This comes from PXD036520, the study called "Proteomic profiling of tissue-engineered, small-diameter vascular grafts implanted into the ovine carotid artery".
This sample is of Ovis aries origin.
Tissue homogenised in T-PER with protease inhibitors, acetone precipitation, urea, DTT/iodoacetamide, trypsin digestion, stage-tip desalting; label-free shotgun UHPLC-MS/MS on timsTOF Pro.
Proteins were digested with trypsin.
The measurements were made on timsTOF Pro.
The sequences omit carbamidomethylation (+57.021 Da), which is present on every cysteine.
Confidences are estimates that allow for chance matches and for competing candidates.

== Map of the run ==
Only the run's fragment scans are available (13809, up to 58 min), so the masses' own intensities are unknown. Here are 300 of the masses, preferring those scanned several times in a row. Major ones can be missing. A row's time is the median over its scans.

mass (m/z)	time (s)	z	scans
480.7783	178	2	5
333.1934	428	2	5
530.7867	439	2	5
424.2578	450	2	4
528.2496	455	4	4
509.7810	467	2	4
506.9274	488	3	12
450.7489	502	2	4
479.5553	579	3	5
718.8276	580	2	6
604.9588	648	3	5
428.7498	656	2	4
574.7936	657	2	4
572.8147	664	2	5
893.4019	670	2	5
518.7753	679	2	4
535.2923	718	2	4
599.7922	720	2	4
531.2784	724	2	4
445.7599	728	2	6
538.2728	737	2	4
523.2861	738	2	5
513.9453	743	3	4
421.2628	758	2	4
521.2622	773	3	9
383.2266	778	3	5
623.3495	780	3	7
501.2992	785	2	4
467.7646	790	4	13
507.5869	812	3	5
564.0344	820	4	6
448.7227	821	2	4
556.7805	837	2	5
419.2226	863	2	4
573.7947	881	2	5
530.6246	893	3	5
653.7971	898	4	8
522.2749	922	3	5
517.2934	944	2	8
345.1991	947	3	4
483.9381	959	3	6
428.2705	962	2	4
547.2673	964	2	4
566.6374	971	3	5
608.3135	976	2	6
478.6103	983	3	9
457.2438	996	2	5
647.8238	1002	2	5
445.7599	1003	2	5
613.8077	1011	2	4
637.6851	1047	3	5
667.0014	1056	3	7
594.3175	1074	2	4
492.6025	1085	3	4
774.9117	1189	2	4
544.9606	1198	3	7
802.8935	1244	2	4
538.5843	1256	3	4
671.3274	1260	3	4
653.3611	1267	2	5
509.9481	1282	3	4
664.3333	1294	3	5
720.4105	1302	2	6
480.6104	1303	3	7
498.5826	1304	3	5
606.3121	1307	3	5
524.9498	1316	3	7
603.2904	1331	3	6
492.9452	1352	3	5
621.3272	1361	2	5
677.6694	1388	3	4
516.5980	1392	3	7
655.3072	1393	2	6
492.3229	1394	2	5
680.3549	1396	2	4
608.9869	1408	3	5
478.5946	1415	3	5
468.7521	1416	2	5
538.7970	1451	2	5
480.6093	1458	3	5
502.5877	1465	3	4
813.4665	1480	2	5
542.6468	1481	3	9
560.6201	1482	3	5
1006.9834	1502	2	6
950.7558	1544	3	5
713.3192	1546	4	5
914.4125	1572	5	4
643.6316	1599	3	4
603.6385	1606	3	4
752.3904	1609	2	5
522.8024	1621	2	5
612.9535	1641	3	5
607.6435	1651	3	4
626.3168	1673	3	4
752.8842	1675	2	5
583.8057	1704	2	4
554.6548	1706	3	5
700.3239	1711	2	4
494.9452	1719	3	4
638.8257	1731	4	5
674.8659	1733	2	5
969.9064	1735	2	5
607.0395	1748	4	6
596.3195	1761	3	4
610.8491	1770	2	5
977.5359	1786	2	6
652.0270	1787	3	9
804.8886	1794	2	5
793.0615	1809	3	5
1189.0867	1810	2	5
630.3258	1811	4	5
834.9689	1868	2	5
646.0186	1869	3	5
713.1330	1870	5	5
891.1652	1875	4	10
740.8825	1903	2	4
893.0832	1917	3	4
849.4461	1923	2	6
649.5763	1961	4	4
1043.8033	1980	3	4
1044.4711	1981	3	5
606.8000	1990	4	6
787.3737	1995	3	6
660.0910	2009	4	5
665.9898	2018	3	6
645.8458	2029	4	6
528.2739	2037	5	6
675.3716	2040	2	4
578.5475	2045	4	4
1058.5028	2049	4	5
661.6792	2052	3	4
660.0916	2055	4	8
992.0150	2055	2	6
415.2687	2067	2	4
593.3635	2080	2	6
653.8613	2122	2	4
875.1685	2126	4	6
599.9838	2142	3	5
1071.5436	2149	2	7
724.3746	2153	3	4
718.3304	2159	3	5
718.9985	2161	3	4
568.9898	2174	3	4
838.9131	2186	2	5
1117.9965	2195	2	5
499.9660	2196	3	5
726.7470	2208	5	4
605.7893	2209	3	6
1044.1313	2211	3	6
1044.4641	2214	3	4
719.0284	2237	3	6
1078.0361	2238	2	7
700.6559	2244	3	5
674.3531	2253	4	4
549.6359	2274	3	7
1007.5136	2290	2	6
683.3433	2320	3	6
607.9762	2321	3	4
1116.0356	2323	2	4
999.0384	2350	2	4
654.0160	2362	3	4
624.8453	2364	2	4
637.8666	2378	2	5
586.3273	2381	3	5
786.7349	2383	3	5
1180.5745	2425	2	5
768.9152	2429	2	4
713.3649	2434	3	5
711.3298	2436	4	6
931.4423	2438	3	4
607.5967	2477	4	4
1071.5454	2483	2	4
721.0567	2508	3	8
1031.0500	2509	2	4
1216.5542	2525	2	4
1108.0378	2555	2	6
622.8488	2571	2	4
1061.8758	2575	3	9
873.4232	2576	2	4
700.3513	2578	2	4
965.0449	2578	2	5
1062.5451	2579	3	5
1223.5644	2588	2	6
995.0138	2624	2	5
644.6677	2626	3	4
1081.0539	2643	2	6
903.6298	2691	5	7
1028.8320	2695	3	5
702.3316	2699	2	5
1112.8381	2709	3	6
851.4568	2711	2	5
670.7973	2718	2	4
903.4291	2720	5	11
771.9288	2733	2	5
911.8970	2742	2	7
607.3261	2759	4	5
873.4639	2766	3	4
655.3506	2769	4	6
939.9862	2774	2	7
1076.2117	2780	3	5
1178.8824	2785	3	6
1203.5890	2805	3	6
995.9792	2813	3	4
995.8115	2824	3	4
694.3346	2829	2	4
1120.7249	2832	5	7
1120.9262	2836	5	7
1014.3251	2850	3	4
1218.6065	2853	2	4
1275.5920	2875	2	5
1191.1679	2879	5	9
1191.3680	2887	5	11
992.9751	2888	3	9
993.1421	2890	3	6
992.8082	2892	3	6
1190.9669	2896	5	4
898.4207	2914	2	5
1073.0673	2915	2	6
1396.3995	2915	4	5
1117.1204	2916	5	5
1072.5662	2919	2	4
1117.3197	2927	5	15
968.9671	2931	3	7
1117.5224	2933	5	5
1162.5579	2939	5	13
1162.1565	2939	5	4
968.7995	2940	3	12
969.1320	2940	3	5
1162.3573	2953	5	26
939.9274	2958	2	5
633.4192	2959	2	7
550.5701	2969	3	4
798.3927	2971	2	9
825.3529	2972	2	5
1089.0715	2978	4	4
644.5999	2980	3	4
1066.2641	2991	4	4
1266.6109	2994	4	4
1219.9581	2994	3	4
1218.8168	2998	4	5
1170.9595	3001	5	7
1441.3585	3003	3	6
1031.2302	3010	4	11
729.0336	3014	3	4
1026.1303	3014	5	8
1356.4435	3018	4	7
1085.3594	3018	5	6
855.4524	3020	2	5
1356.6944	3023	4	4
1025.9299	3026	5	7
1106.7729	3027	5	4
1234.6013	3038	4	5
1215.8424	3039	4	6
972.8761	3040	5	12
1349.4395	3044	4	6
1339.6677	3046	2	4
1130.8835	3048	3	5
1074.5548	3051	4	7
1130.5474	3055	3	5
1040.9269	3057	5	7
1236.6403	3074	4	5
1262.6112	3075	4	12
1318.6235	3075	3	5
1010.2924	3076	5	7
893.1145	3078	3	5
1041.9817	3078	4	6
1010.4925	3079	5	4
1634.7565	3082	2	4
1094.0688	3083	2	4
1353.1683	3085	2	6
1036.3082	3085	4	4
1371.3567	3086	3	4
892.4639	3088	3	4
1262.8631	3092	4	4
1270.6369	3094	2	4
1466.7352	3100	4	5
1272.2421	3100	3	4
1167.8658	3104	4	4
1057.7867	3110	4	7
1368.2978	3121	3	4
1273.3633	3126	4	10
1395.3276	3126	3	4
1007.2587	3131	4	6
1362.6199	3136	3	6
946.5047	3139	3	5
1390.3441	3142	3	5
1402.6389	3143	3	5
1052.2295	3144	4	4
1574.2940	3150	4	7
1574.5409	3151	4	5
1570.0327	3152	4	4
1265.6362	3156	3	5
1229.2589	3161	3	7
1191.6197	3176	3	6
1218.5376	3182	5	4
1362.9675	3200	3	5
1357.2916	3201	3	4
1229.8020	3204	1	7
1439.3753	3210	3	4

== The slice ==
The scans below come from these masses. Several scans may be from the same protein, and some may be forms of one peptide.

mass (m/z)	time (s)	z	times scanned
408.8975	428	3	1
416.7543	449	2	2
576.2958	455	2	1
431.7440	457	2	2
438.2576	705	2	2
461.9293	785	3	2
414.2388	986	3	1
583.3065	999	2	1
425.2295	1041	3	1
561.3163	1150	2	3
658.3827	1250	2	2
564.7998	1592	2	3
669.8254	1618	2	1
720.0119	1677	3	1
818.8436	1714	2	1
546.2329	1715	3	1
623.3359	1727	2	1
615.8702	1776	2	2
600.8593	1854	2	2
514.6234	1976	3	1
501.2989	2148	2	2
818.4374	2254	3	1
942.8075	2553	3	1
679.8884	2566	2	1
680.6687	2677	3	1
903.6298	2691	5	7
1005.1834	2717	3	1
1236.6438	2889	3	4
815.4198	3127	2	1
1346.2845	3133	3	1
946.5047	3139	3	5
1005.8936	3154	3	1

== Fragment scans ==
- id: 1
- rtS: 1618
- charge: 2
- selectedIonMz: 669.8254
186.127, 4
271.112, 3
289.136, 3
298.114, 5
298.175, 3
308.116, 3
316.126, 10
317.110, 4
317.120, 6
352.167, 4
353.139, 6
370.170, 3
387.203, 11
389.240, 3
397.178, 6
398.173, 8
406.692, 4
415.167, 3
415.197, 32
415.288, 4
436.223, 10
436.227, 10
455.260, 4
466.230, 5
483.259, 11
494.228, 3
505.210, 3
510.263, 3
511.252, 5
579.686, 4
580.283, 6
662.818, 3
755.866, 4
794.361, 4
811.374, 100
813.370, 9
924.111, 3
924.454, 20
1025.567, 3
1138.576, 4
Annotated peaks: 436.23 is y3 +FNR, 811.37 is y6 +PYD, 924.45 is y7 +I, 316.13 is b3 +NSN, 415.20 is b4 +V, 794.36 is y6-NH3, 298.11 is b3-H2O, 397.18 is b4-H2O, 398.17 is b4-NH3, 510.26 is b5-H2O, 511.25 is b5-NH3
Call: NSNVIPYDFNR
How sure: highly likely
Source protein: Protein tyrosine phosphatase receptor type C (PTPRC, A0AC11BPV2)

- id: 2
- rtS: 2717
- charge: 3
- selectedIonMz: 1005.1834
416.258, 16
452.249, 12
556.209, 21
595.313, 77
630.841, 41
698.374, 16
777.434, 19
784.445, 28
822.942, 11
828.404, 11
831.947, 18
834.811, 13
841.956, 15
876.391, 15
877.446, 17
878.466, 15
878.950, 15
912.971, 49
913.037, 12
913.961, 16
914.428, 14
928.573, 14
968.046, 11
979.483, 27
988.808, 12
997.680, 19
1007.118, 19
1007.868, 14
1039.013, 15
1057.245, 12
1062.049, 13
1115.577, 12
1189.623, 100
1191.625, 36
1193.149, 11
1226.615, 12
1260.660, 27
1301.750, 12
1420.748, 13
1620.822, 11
Annotated peaks: 416.26 is y3 +QLR, 777.43 is y6 +VDF, 979.48 is y8 +SD, 1189.62 is y10 +PL, 595.31 is y10++, 1260.66 is y11 +A, 630.84 is y11++, 1620.82 is y14 +TCV, 1115.58 is y21++, 784.45 is b7, 877.45 is b17++, 912.97 is b18++ +A
Call: ESAQVLRPGSPASLTCVAPLSDVDFQLR
How sure: highly likely
Source protein: Ig-like domain-containing protein (JEQ12_005802, A0A836CZR9)

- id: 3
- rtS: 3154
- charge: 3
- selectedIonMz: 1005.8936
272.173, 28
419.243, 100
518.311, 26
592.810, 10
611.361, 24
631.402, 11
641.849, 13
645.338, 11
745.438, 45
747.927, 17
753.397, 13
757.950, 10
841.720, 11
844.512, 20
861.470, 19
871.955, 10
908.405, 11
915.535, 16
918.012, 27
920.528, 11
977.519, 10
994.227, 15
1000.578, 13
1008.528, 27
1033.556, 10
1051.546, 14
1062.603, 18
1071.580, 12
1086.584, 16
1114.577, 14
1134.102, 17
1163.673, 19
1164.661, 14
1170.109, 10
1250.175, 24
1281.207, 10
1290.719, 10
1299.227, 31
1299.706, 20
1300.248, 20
Annotated peaks: 272.17 is y2 +PR, 419.24 is y3 +F, 518.31 is y4 +V, 631.40 is y5 +L, 745.44 is y6 +N, 844.51 is y7 +V, 915.54 is y8 +A, 1062.60 is y9 +F, 1163.67 is y10 +T, 611.36 is b6, 1114.58 is b11, 641.85 is b13++ +PA, 747.93 is b15++ +LV, 977.52 is b20++, 1086.58 is b22++ +FA, 1299.23 is b26++, 861.47 is b18-H2O++, 918.01 is b19-H2O++, 1290.72 is b26-NH3++
Call: GRVQAVLTSDSPALVGSTITFAVNLVFPR
How sure: highly likely
Source protein: Mitochondrial assembly of ribosomal large subunit protein 1 (JEQ12_015409, A0A836D3J3)

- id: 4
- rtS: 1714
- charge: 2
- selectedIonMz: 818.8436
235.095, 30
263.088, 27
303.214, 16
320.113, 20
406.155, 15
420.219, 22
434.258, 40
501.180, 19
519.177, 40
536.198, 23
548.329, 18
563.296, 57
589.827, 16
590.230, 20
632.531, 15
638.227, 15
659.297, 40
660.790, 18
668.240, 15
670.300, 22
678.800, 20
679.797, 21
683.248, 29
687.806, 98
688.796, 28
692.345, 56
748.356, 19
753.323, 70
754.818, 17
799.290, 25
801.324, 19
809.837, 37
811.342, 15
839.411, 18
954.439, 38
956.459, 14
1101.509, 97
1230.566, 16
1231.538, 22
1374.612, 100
Annotated peaks: 303.21 is y2 +KR, 434.26 is y3 +M, 563.30 is y4 +E, 692.35 is y5 +E, 839.41 is y6 +F, 954.44 is y7 +D, 1101.51 is y8 +F, 1230.57 is y9 +E, 659.30 is y10++ +S, 1374.61 is y11 +G, 687.81 is y11++, 753.32 is y12++ +M, 263.09 is b2 +MM, 320.11 is b3 +G, 683.25 is b6 +SEF, 678.80 is y11-H2O++, 235.10 is a2, 809.84 is precursor-H2O++
Call: MMGSEFDFEEMKR
How sure: almost certain
Source protein: Rab GDP dissociation inhibitor (JEQ12_004295, A0A6P9FQJ0)

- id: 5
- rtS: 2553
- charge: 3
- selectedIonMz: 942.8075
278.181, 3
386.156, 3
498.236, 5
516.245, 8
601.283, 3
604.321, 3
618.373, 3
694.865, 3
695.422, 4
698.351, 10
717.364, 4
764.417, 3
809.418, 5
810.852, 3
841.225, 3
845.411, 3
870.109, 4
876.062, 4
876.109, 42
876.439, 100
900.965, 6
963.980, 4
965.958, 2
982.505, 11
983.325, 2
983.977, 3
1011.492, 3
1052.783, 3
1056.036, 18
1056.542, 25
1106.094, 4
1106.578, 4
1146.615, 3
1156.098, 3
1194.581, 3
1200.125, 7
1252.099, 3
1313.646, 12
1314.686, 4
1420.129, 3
Annotated peaks: 900.97 is y18++, 982.51 is y19++ +Y, 1056.04 is y20++ +F, 1156.10 is y22++ +TV, 1313.65 is y25++ +PMS, 876.11 is y25+++, 516.25 is b5, 498.24 is b5-H2O, 698.35 is b7-H2O, 845.41 is b8-H2O, 876.44 is y25+++ iso1, 1056.54 is y20++ iso1
Call: SIPMSTVFYPSDGVATEKAVELAANTK
How sure: about even
Source protein: Transketolase (JEQ12_008381, A0A6P3EPF2), if the peptide is right

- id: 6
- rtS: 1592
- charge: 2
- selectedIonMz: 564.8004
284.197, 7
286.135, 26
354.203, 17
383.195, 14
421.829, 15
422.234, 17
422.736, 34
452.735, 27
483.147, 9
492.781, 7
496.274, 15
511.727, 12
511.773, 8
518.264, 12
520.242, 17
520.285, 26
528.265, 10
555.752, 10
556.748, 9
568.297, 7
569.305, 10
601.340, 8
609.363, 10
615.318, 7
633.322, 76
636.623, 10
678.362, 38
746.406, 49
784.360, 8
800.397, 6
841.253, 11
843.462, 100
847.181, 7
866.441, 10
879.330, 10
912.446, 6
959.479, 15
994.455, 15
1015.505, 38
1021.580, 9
Annotated peaks: 520.24 is y4, 633.32 is y5 +L, 746.41 is y6 +L, 843.46 is y7 +P, 422.23 is y7++, 1015.51 is y9 +GD, 286.14 is b3 +IGD, 383.20 is b4 +P, 496.27 is b5 +L, 609.36 is b6 +L, 615.32 is y5-H2O, 568.30 is int. PLLED
Call: IGDPLLEDTR
How sure: almost certain
Source protein: 4-trimethylaminobutyraldehyde dehydrogenase (JEQ12_001131, A0A836D8J5)

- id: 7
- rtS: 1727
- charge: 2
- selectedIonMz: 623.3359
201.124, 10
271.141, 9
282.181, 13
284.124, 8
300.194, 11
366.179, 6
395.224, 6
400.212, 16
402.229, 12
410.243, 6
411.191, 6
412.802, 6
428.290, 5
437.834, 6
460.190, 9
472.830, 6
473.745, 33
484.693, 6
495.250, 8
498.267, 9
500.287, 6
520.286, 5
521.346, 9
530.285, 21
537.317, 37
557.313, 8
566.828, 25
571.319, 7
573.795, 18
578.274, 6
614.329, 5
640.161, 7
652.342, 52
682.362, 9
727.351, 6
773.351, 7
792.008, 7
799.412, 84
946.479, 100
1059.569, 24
Annotated peaks: 537.32 is y4, 652.34 is y5 +D, 799.41 is y6 +F, 400.21 is y6++, 946.48 is y7 +F, 473.75 is y7++, 1059.57 is y8 +I, 530.29 is y8++, 573.80 is y9++ +S, 300.19 is b3 +VSI, 520.29 is y4-NH3, 282.18 is b3-H2O, 614.33 is precursor-H2O++, 201.12 is int. SI
Call: VSIFFDYAKR
How sure: almost certain
Source protein: ATPase H+ transporting V1 subunit H (ATP6V1H, A0AC11CP08)

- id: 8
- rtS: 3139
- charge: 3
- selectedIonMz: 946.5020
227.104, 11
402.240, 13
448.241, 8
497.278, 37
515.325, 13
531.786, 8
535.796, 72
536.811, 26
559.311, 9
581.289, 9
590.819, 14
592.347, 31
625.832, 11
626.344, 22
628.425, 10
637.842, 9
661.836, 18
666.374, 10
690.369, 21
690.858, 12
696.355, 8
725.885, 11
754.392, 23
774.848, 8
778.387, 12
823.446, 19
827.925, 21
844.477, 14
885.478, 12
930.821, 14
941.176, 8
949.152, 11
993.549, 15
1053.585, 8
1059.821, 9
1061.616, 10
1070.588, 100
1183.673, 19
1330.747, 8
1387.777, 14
Annotated peaks: 402.24 is y3 +NLR, 515.33 is y4 +L, 628.43 is y5 +L, 844.48 is y7 +SE, 1070.59 is y9 +PE, 535.80 is y9++, 1183.67 is y10 +L, 592.35 is y10++, 1330.75 is y11 +F, 1387.78 is y12 +G, 823.45 is b8, 993.55 is b10 +AV, 497.28 is b10++, 625.83 is b12++ +WA, 690.37 is b13++ +E, 725.89 is b14++ +A, 754.39 is b15++ +G, 827.93 is b16++ +F, 227.10 is int. PE
Call: GHAAPILYAVWAEAGFLPESELLNLR
How sure: highly likely
Source protein: Transketolase (JEQ12_008381, A0A6P3EPF2)

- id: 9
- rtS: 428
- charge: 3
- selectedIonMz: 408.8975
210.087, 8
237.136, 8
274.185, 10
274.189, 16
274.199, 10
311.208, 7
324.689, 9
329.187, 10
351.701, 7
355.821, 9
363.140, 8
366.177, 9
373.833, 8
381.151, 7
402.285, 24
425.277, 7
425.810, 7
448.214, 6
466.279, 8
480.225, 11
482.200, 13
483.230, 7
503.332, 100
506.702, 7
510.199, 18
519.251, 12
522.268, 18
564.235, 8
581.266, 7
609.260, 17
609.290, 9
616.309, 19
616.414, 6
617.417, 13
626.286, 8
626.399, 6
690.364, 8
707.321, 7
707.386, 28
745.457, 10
Annotated peaks: 274.19 is y2 +VR, 402.29 is y3 +K, 503.33 is y4 +T, 616.41 is y5 +I, 745.46 is y6 +E, 237.14 is b2 +VH, 366.18 is b3 +E, 480.23 is b4 +N, 609.26 is b5 +E, 581.27 is a5, 363.14 is int. HEN-H2O, 381.15 is int. HEN, 510.20 is int. HENE
Call: VHENEITKVR
How sure: almost certain
Source protein: Decorin (DCN, Q9TTE2)

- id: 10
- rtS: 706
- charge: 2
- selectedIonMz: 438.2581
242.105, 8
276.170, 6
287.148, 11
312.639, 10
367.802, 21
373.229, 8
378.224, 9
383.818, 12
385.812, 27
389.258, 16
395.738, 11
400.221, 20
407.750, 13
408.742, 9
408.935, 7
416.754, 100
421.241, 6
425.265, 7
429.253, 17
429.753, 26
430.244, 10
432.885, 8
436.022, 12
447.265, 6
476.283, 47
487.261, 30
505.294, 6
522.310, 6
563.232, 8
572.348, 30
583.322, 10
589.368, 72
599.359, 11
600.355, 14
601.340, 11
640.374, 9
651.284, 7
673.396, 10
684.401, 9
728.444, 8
Annotated peaks: 276.17 is y2 +TR, 389.26 is y3 +I, 476.28 is y4 +S, 589.37 is y5 +L, 287.15 is b2 +(+43.01)-SR, 487.26 is b4 +LS, 600.36 is b5 +I, 572.35 is y5-NH3, 728.44 is y6-NH3, 583.32 is b5-NH3, 429.25 is precursor-H2O++, 429.75 is precursor-NH3++
Call: (+43.01)-SRLSITR
How sure: more likely than not
Alternatives: (+43.01)-SRISITR (less likely)
Mass alone cannot separate the I and L versions.
Source protein: Ig-like domain-containing protein (JEQ12_008129, A0A835ZYS5)

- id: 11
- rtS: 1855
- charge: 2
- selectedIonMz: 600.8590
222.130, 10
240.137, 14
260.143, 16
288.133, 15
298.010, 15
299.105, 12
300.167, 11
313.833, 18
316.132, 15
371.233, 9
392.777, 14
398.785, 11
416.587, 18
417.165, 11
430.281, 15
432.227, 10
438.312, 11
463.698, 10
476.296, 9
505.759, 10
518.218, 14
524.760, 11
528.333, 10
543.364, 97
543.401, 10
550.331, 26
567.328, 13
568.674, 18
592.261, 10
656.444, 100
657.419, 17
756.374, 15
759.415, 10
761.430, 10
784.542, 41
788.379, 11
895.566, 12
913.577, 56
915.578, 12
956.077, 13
Annotated peaks: 430.28 is y4, 543.36 is y5 +L, 656.44 is y6 +L, 784.54 is y7 +K, 392.78 is y7++, 913.58 is y8 +E, 550.33 is y9++ +W, 288.13 is b2 +TW, 300.17 is y3-NH3, 895.57 is y8-H2O, 260.14 is a2, 316.13 is int. WE
Call: TWEKLLLAAR
How sure: almost certain
Source protein: Small ribosomal subunit protein uS2 (RPSA, A6YRY8)

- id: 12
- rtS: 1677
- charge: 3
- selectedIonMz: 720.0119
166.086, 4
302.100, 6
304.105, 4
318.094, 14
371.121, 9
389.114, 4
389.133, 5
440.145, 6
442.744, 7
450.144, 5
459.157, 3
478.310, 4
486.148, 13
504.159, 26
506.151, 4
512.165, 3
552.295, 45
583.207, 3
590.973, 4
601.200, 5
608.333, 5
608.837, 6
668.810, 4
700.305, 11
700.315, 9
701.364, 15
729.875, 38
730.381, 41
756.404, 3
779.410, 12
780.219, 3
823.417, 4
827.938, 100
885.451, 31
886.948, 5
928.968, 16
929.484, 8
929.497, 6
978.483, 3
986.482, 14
Annotated peaks: 442.74 is y9++, 608.33 is y12++ +FLA, 701.36 is y14++ +GE, 729.88 is y15++ +G, 779.41 is y16++ +V, 827.94 is y17++ +P, 885.45 is y18++ +D, 928.97 is y19++ +S, 986.48 is y20++ +D, 302.10 is b3 +ADD, 389.13 is b4 +S, 504.16 is b5 +D, 371.12 is b4-H2O, 486.15 is b5-H2O, 583.21 is b6-H2O, 318.09 is int. DDS, 608.84 is y12++ iso1, 730.38 is y15++ iso1
Call: ADDSDPVGGEFLAEGGGVRGPR
How sure: highly likely
Source protein: Fibrinogen alpha chain (JEQ12_007053, A0A835ZZ97)

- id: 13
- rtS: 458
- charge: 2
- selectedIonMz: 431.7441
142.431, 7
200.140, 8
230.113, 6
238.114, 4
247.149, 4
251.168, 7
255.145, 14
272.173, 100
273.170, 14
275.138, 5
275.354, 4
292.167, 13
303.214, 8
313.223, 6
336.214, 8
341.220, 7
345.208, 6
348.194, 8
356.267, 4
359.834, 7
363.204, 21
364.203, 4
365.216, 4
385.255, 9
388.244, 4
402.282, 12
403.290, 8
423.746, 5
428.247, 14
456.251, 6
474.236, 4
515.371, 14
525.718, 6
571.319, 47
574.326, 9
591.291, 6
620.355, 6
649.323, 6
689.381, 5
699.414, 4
Annotated peaks: 272.17 is y2 +PR, 571.32 is y5 +ALD, 699.41 is y6 +K, 292.17 is b2 +YK, 363.20 is b3 +A, 255.15 is y2-NH3, 275.14 is b2-NH3, 200.14 is int. KA, 313.22 is int. KAL
Call: YKALDPR
How sure: highly likely
Source protein: Transketolase (JEQ12_008381, A0A6P3EPF2)

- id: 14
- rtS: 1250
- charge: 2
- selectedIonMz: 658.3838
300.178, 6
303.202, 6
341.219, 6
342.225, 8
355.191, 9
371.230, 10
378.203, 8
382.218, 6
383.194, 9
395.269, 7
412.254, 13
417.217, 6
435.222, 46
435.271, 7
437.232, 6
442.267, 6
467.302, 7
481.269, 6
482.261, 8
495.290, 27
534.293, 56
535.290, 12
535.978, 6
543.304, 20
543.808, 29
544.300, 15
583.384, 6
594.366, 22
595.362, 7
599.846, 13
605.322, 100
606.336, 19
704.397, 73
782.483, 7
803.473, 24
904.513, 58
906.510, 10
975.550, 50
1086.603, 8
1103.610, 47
Annotated peaks: 378.20 is y4, 435.22 is y5 +G, 534.29 is y6 +V, 605.32 is y7 +A, 704.40 is y8 +V, 803.47 is y9 +V, 904.51 is y10 +T, 975.55 is y11 +A, 1103.61 is y12 +Q, 341.22 is b3 +VLQ, 412.25 is b4 +A, 782.48 is b8, 417.22 is y5-H2O, 543.30 is y12-H2O++, 599.85 is y13-H2O++, 495.29 is b5-H2O, 594.37 is b6-H2O, 371.23 is int. ATVV
Call: VLQATVVAVGSGSK
How sure: almost certain
Source protein: 10 kDa heat shock protein, mitochondrial (JEQ12_006043, A0A836A170)

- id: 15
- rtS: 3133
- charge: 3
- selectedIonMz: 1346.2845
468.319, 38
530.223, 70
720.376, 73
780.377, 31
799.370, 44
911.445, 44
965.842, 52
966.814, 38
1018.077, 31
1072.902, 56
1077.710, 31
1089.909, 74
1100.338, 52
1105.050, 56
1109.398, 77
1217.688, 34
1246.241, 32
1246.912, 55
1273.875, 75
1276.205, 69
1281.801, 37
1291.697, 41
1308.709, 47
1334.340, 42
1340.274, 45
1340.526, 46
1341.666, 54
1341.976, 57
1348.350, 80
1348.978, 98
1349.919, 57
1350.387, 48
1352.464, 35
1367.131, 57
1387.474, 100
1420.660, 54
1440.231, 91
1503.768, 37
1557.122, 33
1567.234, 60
Annotated peaks: 1567.23 is y29++, 530.22 is b4, 1340.27 is precursor-H2O+++
Call: WDIDTSWQCLEYYAGLAGSMAGEHIQLPGGSFGYTR
How sure: about even
Source protein: 4-trimethylaminobutyraldehyde dehydrogenase (JEQ12_001131, A0A836D8J5), if the peptide is right

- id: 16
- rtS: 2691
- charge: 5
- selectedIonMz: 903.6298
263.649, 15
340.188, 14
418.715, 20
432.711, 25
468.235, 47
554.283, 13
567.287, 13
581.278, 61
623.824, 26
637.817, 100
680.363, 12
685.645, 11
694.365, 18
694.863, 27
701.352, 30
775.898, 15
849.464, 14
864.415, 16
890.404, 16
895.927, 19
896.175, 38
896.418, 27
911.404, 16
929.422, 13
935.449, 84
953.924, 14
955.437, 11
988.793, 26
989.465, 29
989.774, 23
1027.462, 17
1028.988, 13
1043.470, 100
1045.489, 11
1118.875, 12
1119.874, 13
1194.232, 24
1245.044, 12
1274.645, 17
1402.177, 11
Annotated peaks: no ion series assigned
Call: no confident match

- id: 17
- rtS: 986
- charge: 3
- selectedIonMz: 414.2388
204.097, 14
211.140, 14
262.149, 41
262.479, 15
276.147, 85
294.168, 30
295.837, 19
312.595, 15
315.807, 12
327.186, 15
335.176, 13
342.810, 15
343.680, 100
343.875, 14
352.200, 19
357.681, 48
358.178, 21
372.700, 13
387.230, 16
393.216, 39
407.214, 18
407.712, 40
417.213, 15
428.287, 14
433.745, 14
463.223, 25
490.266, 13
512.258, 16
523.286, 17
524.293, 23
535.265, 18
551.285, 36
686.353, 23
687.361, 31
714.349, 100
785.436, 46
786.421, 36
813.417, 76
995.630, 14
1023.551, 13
Annotated peaks: 428.29 is y4, 294.17 is b2 +HR, 551.29 is b4 +WA, 276.15 is b4++, 714.35 is b5 +Y, 357.68 is b5++, 813.42 is b6 +V, 407.21 is b6++, 1023.55 is b8 +PI, 463.22 is b3-NH3, 523.29 is a4, 686.35 is a5
Call: HRWAYVPIAK
How sure: almost certain
Source protein: Mitochondrial assembly of ribosomal large subunit protein 1 (JEQ12_015409, A0A836D3J3)

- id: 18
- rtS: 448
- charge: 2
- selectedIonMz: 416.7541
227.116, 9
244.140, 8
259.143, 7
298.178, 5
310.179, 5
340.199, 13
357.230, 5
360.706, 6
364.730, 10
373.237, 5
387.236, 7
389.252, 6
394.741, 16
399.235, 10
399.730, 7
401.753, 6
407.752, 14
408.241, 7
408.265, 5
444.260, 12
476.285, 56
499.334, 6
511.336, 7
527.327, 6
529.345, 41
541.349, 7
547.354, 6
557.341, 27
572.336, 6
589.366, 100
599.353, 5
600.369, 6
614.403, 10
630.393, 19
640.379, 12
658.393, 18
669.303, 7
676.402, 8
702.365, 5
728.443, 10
Annotated peaks: 389.25 is y3 +ITR, 476.29 is y4 +S, 589.37 is y5 +L, 373.24 is y6++ +R, 244.14 is b2 +SR, 357.23 is b3 +L, 444.26 is b4 +S, 557.34 is b5 +I, 658.39 is b6 +T, 259.14 is y2-NH3, 572.34 is y5-NH3, 728.44 is y6-NH3, 364.73 is y6-NH3++, 227.12 is b2-NH3, 340.20 is b3-NH3, 640.38 is b6-H2O, 529.35 is a5, 630.39 is a6, 407.75 is precursor-H2O++, 408.24 is precursor-NH3++
Call: SRLSITR
How sure: about even
Alternatives: SRISITR (about even)
Mass alone cannot separate the I and L versions.
Source protein: Ig-like domain-containing protein (JEQ12_008129, A0A835ZYS5)

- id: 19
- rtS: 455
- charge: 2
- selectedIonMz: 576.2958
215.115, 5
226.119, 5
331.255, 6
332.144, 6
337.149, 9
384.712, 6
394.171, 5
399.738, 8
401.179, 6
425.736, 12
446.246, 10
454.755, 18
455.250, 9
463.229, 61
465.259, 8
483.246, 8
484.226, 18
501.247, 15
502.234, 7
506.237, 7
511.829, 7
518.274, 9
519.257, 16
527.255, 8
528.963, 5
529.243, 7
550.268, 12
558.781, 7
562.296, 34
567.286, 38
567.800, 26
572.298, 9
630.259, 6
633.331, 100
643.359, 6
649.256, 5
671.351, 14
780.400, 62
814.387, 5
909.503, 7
Annotated peaks: 463.23 is y5, 562.30 is y6 +V, 633.33 is y7 +A, 780.40 is y8 +F, 454.76 is y9++ +K, 519.26 is b4, 501.25 is b4-H2O, 502.23 is b4-NH3, 671.35 is b6-H2O, 567.29 is precursor-H2O++
Call: ENKFAVGSGSR
How sure: almost certain
Source protein: Actin-related protein 2/3 complex subunit (JEQ12_012711, A0A6P3YP95)

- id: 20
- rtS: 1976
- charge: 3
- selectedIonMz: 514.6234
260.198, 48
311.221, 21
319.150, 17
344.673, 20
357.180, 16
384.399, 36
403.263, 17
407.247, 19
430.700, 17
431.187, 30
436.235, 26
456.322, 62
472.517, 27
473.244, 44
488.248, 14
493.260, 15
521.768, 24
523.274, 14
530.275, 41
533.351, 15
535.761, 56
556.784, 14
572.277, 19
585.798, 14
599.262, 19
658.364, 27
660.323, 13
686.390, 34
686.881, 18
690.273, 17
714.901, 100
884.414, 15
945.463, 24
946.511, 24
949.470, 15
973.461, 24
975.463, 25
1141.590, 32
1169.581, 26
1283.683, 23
Annotated peaks: 260.20 is y2 +IK, 456.32 is y4 +PV, 686.39 is y12++, 714.90 is y13++ +G, 973.46 is b9
Call: IGGMTERMPIPVIK
How sure: highly likely
Source protein: Fumarate hydratase, mitochondrial (FH, C5IWV1)

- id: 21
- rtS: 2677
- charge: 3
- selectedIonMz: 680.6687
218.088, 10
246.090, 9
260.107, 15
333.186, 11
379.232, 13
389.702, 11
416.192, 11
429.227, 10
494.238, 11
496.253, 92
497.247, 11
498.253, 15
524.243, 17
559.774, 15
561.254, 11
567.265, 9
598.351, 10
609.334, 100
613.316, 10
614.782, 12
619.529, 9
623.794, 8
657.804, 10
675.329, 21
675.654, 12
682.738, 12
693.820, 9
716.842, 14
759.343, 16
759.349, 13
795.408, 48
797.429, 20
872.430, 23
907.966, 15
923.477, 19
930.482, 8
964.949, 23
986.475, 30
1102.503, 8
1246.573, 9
Annotated peaks: 333.19 is y3 +SAR, 496.25 is y4 +Y, 609.33 is y5 +L, 795.41 is y6 +W, 923.48 is y7 +Q, 759.34 is b7, 872.43 is b8 +L, 986.48 is b9 +N, 389.70 is y6-NH3++, 614.78 is b11-NH3++, 246.09 is int. NM, 260.11 is int. MQ
Call: ADIRDMGLNMQWLYSAR
How sure: almost certain
Source protein: Transferrin receptor protein 1 (JEQ12_001447, A0A836D7H4)

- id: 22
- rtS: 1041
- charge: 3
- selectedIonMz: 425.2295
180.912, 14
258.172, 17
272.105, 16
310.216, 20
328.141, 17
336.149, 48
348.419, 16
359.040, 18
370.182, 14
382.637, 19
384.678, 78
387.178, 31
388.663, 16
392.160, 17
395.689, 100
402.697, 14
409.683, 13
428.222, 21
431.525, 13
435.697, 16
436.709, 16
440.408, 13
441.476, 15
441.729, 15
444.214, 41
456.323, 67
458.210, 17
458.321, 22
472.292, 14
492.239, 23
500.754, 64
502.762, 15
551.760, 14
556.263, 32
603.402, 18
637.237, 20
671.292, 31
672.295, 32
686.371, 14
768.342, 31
Annotated peaks: 556.26 is b4, 671.29 is b5 +D, 336.15 is b5++, 409.68 is b6++ +F, 458.21 is b7++ +P
Call: CRKQ(-17.03)DFPLVK
How sure: about even
Source protein: Uncharacterized protein (JEQ12_015105, A0A6P3EBD5), if the peptide is right

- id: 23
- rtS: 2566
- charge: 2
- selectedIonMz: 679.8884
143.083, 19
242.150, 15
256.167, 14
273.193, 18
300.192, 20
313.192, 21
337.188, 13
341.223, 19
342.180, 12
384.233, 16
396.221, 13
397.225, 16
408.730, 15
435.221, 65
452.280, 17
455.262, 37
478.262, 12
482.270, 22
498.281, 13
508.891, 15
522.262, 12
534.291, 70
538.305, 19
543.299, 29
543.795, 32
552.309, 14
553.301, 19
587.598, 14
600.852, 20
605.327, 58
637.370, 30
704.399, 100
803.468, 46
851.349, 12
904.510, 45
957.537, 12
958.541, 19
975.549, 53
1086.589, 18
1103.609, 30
Compared with scan 14, the neutral mass is about 43.01 Da heavier. The peaks in common include scan 14's y5, y6, y7, y8, y9, y10, y11 and y12. Shifted by that mass: scan 14's b4 to 455.26.
Annotated peaks: 435.22 is y5, 534.29 is y6 +V, 605.33 is y7 +A, 704.40 is y8 +V, 803.47 is y9 +V, 904.51 is y10 +T, 975.55 is y11 +A, 1103.61 is y12 +Q, 552.31 is y12++, 143.08 is b1 +(+43.01)-V, 256.17 is b2 +L, 455.26 is b4 +QA, 957.54 is y11-H2O, 1086.59 is y12-NH3, 543.30 is y12-H2O++, 543.80 is y12-NH3++, 538.31 is b5-H2O, 637.37 is b6-H2O, 242.15 is int. LQ, 300.19 is int. TVV
Call: (+43.01)-VLQATVVAVGSGSK
How sure: highly likely
Source protein: 10 kDa heat shock protein, mitochondrial (JEQ12_006043, A0A836A170)

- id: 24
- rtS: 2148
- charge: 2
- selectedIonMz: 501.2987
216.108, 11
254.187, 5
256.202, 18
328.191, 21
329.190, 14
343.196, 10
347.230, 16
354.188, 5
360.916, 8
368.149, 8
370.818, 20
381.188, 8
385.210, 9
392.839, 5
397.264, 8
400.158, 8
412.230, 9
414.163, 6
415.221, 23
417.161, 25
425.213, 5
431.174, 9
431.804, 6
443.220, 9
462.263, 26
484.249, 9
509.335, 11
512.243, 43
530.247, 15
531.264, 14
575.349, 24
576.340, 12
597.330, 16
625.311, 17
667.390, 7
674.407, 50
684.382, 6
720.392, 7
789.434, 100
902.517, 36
Annotated peaks: 347.23 is y3 +SIK, 462.26 is y4 +D, 575.35 is y5 +L, 674.41 is y6 +V, 789.43 is y7 +D, 902.52 is y8 +L, 328.19 is b3 +VLD, 329.19 is y6-NH3++, 415.22 is int. VLDS
Call: VLDVLDSIK
How sure: almost certain
Source protein: Carbonic anhydrase 2 (CA2, P00922)

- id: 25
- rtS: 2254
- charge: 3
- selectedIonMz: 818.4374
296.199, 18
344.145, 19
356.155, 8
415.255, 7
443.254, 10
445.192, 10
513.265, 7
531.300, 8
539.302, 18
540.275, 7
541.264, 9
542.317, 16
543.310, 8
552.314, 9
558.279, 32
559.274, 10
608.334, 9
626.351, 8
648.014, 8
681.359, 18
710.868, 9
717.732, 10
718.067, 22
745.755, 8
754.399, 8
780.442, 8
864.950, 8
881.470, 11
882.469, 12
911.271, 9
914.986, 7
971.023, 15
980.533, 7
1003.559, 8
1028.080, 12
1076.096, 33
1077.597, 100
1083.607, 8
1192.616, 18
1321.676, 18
Annotated peaks: 1083.61 is y9, 542.32 is y9++, 864.95 is y15++, 971.02 is y17++ +LV, 1076.10 is y19++ +PI, 717.73 is y19+++, 513.27 is b5, 626.35 is b6 +L, 608.33 is b6-H2O, 718.07 is y19+++ iso1
Call: SNTPILVDGKDVMPEVNRVLEK
How sure: about even
Source protein: Glucose-6-phosphate isomerase (GPI, A0AC11BKA2), if the peptide is right
Likely co-fragmented peptide: LTVEDPVTVEYITR [z=2] - 552.31 is y4, 558.28 is b5, 681.36 is y5, 754.40 is b7, 881.47 is y7, 1077.60 is y9, 1192.62 is y10

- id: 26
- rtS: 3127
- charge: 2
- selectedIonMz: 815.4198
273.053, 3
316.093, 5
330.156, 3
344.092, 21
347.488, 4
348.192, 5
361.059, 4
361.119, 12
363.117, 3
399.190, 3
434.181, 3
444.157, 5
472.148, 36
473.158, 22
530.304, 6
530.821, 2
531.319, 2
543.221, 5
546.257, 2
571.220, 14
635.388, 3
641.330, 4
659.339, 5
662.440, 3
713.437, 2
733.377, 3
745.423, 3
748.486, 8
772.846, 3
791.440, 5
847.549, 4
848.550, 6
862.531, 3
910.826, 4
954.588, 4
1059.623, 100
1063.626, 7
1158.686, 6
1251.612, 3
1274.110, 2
Annotated peaks: 748.49 is y6, 847.55 is y7 +V, 1059.62 is y9 +PD, 530.30 is y9++, 1158.69 is y10 +V, 361.12 is b3 +CEA, 472.15 is b4 +Q(-17.03), 571.22 is b5 +V, 444.16 is a4, 543.22 is a5, 348.19 is int. SFL, 399.19 is int. PDVS, 546.26 is int. PDVSF, 659.34 is int. PDVSFL
Call: CEAQ(-17.03)VPDVSFLLLR
How sure: less likely
Source protein: Ig-like domain-containing protein (JEQ12_005802, A0A836CZR9), if the peptide is right

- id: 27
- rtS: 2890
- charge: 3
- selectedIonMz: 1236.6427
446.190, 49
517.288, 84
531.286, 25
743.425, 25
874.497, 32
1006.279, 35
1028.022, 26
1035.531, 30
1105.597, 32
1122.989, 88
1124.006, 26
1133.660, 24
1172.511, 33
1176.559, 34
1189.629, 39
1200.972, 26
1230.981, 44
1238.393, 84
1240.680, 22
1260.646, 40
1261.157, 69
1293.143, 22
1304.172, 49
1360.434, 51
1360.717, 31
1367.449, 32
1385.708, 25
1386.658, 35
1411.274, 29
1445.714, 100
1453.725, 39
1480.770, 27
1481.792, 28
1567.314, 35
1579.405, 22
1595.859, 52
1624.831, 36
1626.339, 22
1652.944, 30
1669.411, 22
Annotated peaks: 517.29 is y4, 1189.63 is y11, 1480.77 is y14 +SGF, 1028.02 is y19++, 1453.73 is b28++, 874.50 is b17-H2O++
Call: LQESGPSLVKPSQTLSLTCTVSGFSLTSNAVGWVR at M+1
How sure: about even
Source protein: Ig-like domain-containing protein (JEQ12_008129, A0A835ZYS5), if the peptide is right

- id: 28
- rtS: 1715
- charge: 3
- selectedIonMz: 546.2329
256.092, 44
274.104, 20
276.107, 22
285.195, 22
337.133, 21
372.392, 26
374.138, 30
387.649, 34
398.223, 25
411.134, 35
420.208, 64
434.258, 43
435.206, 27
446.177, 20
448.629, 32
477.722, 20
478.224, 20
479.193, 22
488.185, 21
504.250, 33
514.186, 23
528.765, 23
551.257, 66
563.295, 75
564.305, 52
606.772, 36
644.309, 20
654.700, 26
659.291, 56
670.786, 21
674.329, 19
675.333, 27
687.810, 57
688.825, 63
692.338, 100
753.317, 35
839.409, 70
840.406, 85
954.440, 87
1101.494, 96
Same neutral mass as scan 4, at another charge and at about the same time. Shared peaks include that scan's y4, y5, y6, y7, y8, y10++, y11++ and y12++.
Annotated peaks: 434.26 is y3 +MKR, 563.30 is y4 +E, 692.34 is y5 +E, 839.41 is y6 +F, 420.21 is y6++, 954.44 is y7 +D, 477.72 is y7++, 1101.49 is y8 +F, 551.26 is y8++, 659.29 is y10++ +SE, 687.81 is y11++ +G, 753.32 is y12++ +M, 674.33 is y5-H2O, 606.77 is y9-H2O++, 256.09 is int. GSE-H2O, 274.10 is int. GSE, 478.22 is y7++ iso1
Call: MMGSEFDFEEMKR
How sure: almost certain
Source protein: Rab GDP dissociation inhibitor (JEQ12_004295, A0A6P9FQJ0)

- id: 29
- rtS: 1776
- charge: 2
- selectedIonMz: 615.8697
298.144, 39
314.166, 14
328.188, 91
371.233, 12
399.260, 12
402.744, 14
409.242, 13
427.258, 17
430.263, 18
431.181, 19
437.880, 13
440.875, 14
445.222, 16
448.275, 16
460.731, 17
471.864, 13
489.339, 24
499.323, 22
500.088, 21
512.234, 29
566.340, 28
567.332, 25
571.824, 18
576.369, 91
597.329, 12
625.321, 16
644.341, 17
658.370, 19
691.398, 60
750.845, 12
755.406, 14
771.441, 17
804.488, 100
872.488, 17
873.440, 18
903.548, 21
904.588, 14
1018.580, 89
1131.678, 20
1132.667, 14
Compared with scan 24, the neutral mass is about 229.14 Da heavier. Shared peaks include that scan's b3. Moved by the same mass: that scan's y3 to 576.37 (y5 here), y4 to 691.40 (y6 here), y5 to 804.49 (y7 here), y6 to 903.55 (y8 here), y7 to 1018.58 (y9 here).
Annotated peaks: 489.34 is y4, 576.37 is y5 +S, 691.40 is y6 +D, 804.49 is y7 +L, 402.74 is y7++, 903.55 is y8 +V, 1018.58 is y9 +D, 1131.68 is y10 +L, 566.34 is y10++, 328.19 is b3 +VLD, 427.26 is b4 +V, 409.24 is b4-H2O, 399.26 is a4, 430.26 is int. SIKT
Call: VLDVLDSIKTK
How sure: almost certain
Source protein: Carbonic anhydrase 2 (CA2, P00922)

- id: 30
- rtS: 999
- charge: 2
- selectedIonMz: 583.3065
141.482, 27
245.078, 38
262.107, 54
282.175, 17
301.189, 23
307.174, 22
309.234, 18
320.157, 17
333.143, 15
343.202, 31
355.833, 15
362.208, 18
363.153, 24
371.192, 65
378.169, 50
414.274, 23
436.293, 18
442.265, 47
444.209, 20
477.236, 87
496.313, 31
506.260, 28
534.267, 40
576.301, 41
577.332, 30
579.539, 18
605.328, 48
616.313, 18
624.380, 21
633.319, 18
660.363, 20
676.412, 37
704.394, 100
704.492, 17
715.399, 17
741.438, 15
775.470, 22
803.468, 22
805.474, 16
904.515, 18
Annotated peaks: 262.11 is y2 +DQ, 363.15 is y3 +T, 343.20 is b3 +VKD, 442.27 is b4 +V, 605.33 is b5 +Y, 704.39 is b6 +V, 803.47 is b7 +V, 904.52 is b8 +T, 245.08 is y2-NH3, 444.21 is y4-H2O, 414.27 is a4, 577.33 is a5, 775.47 is a7, 362.21 is int. VYV, 378.17 is int. DVY, 477.24 is int. DVYV, 506.26 is int. KDVY
Call: VKDVYVVTDQ
How sure: almost certain
Source protein: Mitochondrial assembly of ribosomal large subunit protein 1 (JEQ12_015409, A0A836D3J3)

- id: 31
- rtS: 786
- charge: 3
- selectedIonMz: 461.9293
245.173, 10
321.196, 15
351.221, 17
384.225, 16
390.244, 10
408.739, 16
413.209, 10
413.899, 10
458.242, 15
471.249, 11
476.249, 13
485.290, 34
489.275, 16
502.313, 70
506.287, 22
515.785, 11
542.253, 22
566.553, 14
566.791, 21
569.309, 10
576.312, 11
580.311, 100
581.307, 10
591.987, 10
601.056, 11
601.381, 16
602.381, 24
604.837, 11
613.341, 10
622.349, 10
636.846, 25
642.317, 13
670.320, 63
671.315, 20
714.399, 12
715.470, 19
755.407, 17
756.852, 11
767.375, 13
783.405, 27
Annotated peaks: 502.31 is y4, 601.38 is y5 +V, 670.32 is b5, 783.41 is b6 +L, 485.29 is y4-NH3, 613.34 is y10-NH3++, 755.41 is a6
Call: (+42.01)-VDREQLVQKAR
How sure: almost certain
Source protein: 14-3-3 domain-containing protein (JEQ12_012627, A0A6P7DFS2)

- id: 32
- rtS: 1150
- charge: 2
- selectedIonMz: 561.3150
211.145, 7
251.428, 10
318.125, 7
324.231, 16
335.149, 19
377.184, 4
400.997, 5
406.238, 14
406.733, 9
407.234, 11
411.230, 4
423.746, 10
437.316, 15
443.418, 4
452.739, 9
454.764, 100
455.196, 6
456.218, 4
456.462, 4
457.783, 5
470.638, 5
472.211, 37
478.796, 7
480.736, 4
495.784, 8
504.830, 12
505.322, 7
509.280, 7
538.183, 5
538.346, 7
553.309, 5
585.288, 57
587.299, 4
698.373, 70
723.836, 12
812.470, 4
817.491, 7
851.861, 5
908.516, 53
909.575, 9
Annotated peaks: 335.15 is y2 +CR, 472.21 is y3 +H, 585.29 is y4 +I, 698.37 is y5 +L, 406.24 is y6++ +L, 908.52 is y7 +P, 454.76 is y7++, 318.13 is y2-NH3, 495.78 is y8-NH3++, 407.23 is b4-NH3, 211.15 is int. PL, 324.23 is int. PLL, 437.32 is int. PLLI
Call: NVPLLIHCR
How sure: almost certain
Source protein: Protein tyrosine phosphatase receptor type C (PTPRC, A0AC11BPV2)

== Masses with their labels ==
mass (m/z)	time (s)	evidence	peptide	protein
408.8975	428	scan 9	VHENEITKVR	DCN
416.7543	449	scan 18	SRLSITR (I or L uncertain)	Ig-like domain-containing protein (A0A835ZYS5)
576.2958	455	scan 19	ENKFAVGSGSR	Actin-related protein 2/3 complex subunit (A0A6P3YP95)
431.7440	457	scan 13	YKALDPR	Transketolase (A0A6P3EPF2)
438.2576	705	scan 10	(+43.01)-SRLSITR (I or L uncertain)	Ig-like domain-containing protein (A0A835ZYS5)
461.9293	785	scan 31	(+42.01)-VDREQLVQKAR	14-3-3 domain-containing protein (A0A6P7DFS2)
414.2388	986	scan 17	HRWAYVPIAK	Mitochondrial assembly of ribosomal large subunit protein 1 (A0A836D3J3)
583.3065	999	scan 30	VKDVYVVTDQ	Mitochondrial assembly of ribosomal large subunit protein 1 (A0A836D3J3)
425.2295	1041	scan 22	CRKQ(-17.03)DFPLVK (only a guess)	Uncharacterized protein (A0A6P3EBD5), if the peptide is right
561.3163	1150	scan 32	NVPLLIHCR	PTPRC
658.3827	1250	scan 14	VLQATVVAVGSGSK	10 kDa heat shock protein, mitochondrial (A0A836A170)
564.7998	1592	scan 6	IGDPLLEDTR	4-trimethylaminobutyraldehyde dehydrogenase (A0A836D8J5)
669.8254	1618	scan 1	NSNVIPYDFNR	PTPRC
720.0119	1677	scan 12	ADDSDPVGGEFLAEGGGVRGPR	Fibrinogen alpha chain (A0A835ZZ97)
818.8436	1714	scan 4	MMGSEFDFEEMKR	Rab GDP dissociation inhibitor (A0A6P9FQJ0)
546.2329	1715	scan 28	MMGSEFDFEEMKR	Rab GDP dissociation inhibitor (A0A6P9FQJ0)
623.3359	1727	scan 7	VSIFFDYAKR	ATP6V1H
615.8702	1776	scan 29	VLDVLDSIKTK	CA2
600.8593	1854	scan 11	TWEKLLLAAR	RPSA
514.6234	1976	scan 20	IGGMTERMPIPVIK	Fumarate hydratase, mitochondrial (C5IWV1)
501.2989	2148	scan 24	VLDVLDSIK	CA2
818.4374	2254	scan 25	SNTPILVDGKDVMPEVNRVLEK (uncertain)	GPI, if the peptide is right
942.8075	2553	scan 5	SIPMSTVFYPSDGVATEKAVELAANTK (uncertain)	Transketolase (A0A6P3EPF2), if the peptide is right
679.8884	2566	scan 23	(+43.01)-VLQATVVAVGSGSK	10 kDa heat shock protein, mitochondrial (A0A836A170)
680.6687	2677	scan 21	ADIRDMGLNMQWLYSAR	Transferrin receptor protein 1 (A0A836D7H4)
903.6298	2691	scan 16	unknown	-
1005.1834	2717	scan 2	ESAQVLRPGSPASLTCVAPLSDVDFQLR	Ig-like domain-containing protein (A0A836CZR9)
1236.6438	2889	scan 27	LQESGPSLVKPSQTLSLTCTVSGFSLTSNAVGWVR at M+1 (uncertain)	Ig-like domain-containing protein (A0A835ZYS5), if the peptide is right
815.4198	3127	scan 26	CEAQ(-17.03)VPDVSFLLLR (only a guess)	Ig-like domain-containing protein (A0A836CZR9), if the peptide is right
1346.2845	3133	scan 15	WDIDTSWQCLEYYAGLAGSMAGEHIQLPGGSFGYTR (uncertain)	4-trimethylaminobutyraldehyde dehydrogenase (A0A836D8J5), if the peptide is right
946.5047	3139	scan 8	GHAAPILYAVWAEAGFLPESELLNLR	Transketolase (A0A6P3EPF2)
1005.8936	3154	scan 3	GRVQAVLTSDSPALVGSTITFAVNLVFPR	Mitochondrial assembly of ribosomal large subunit protein 1 (A0A836D3J3)

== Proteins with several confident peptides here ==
- Scans 1 and 32: 2 peptides of Protein tyrosine phosphatase receptor type C (PTPRC, A0AC11BPV2). These scans cover residues 881-891 and 1071-1079 of its 1215 residues.
- Scans 3, 17 and 30: 3 peptides of Mitochondrial assembly of ribosomal large subunit protein 1 (JEQ12_015409, A0A836D3J3). These scans cover residues 76-104 and 213-232 of its 767 residues.
- Scans 8 and 13: 2 peptides of Transketolase (JEQ12_008381, A0A6P3EPF2). These scans cover residues 58-64 and 76-101 of its 623 residues. Scan 5 may belong here too.
- Scans 24 and 29: 2 peptides of Carbonic anhydrase 2 (CA2, P00922). These scans cover residues 159-169 of its 260 residues.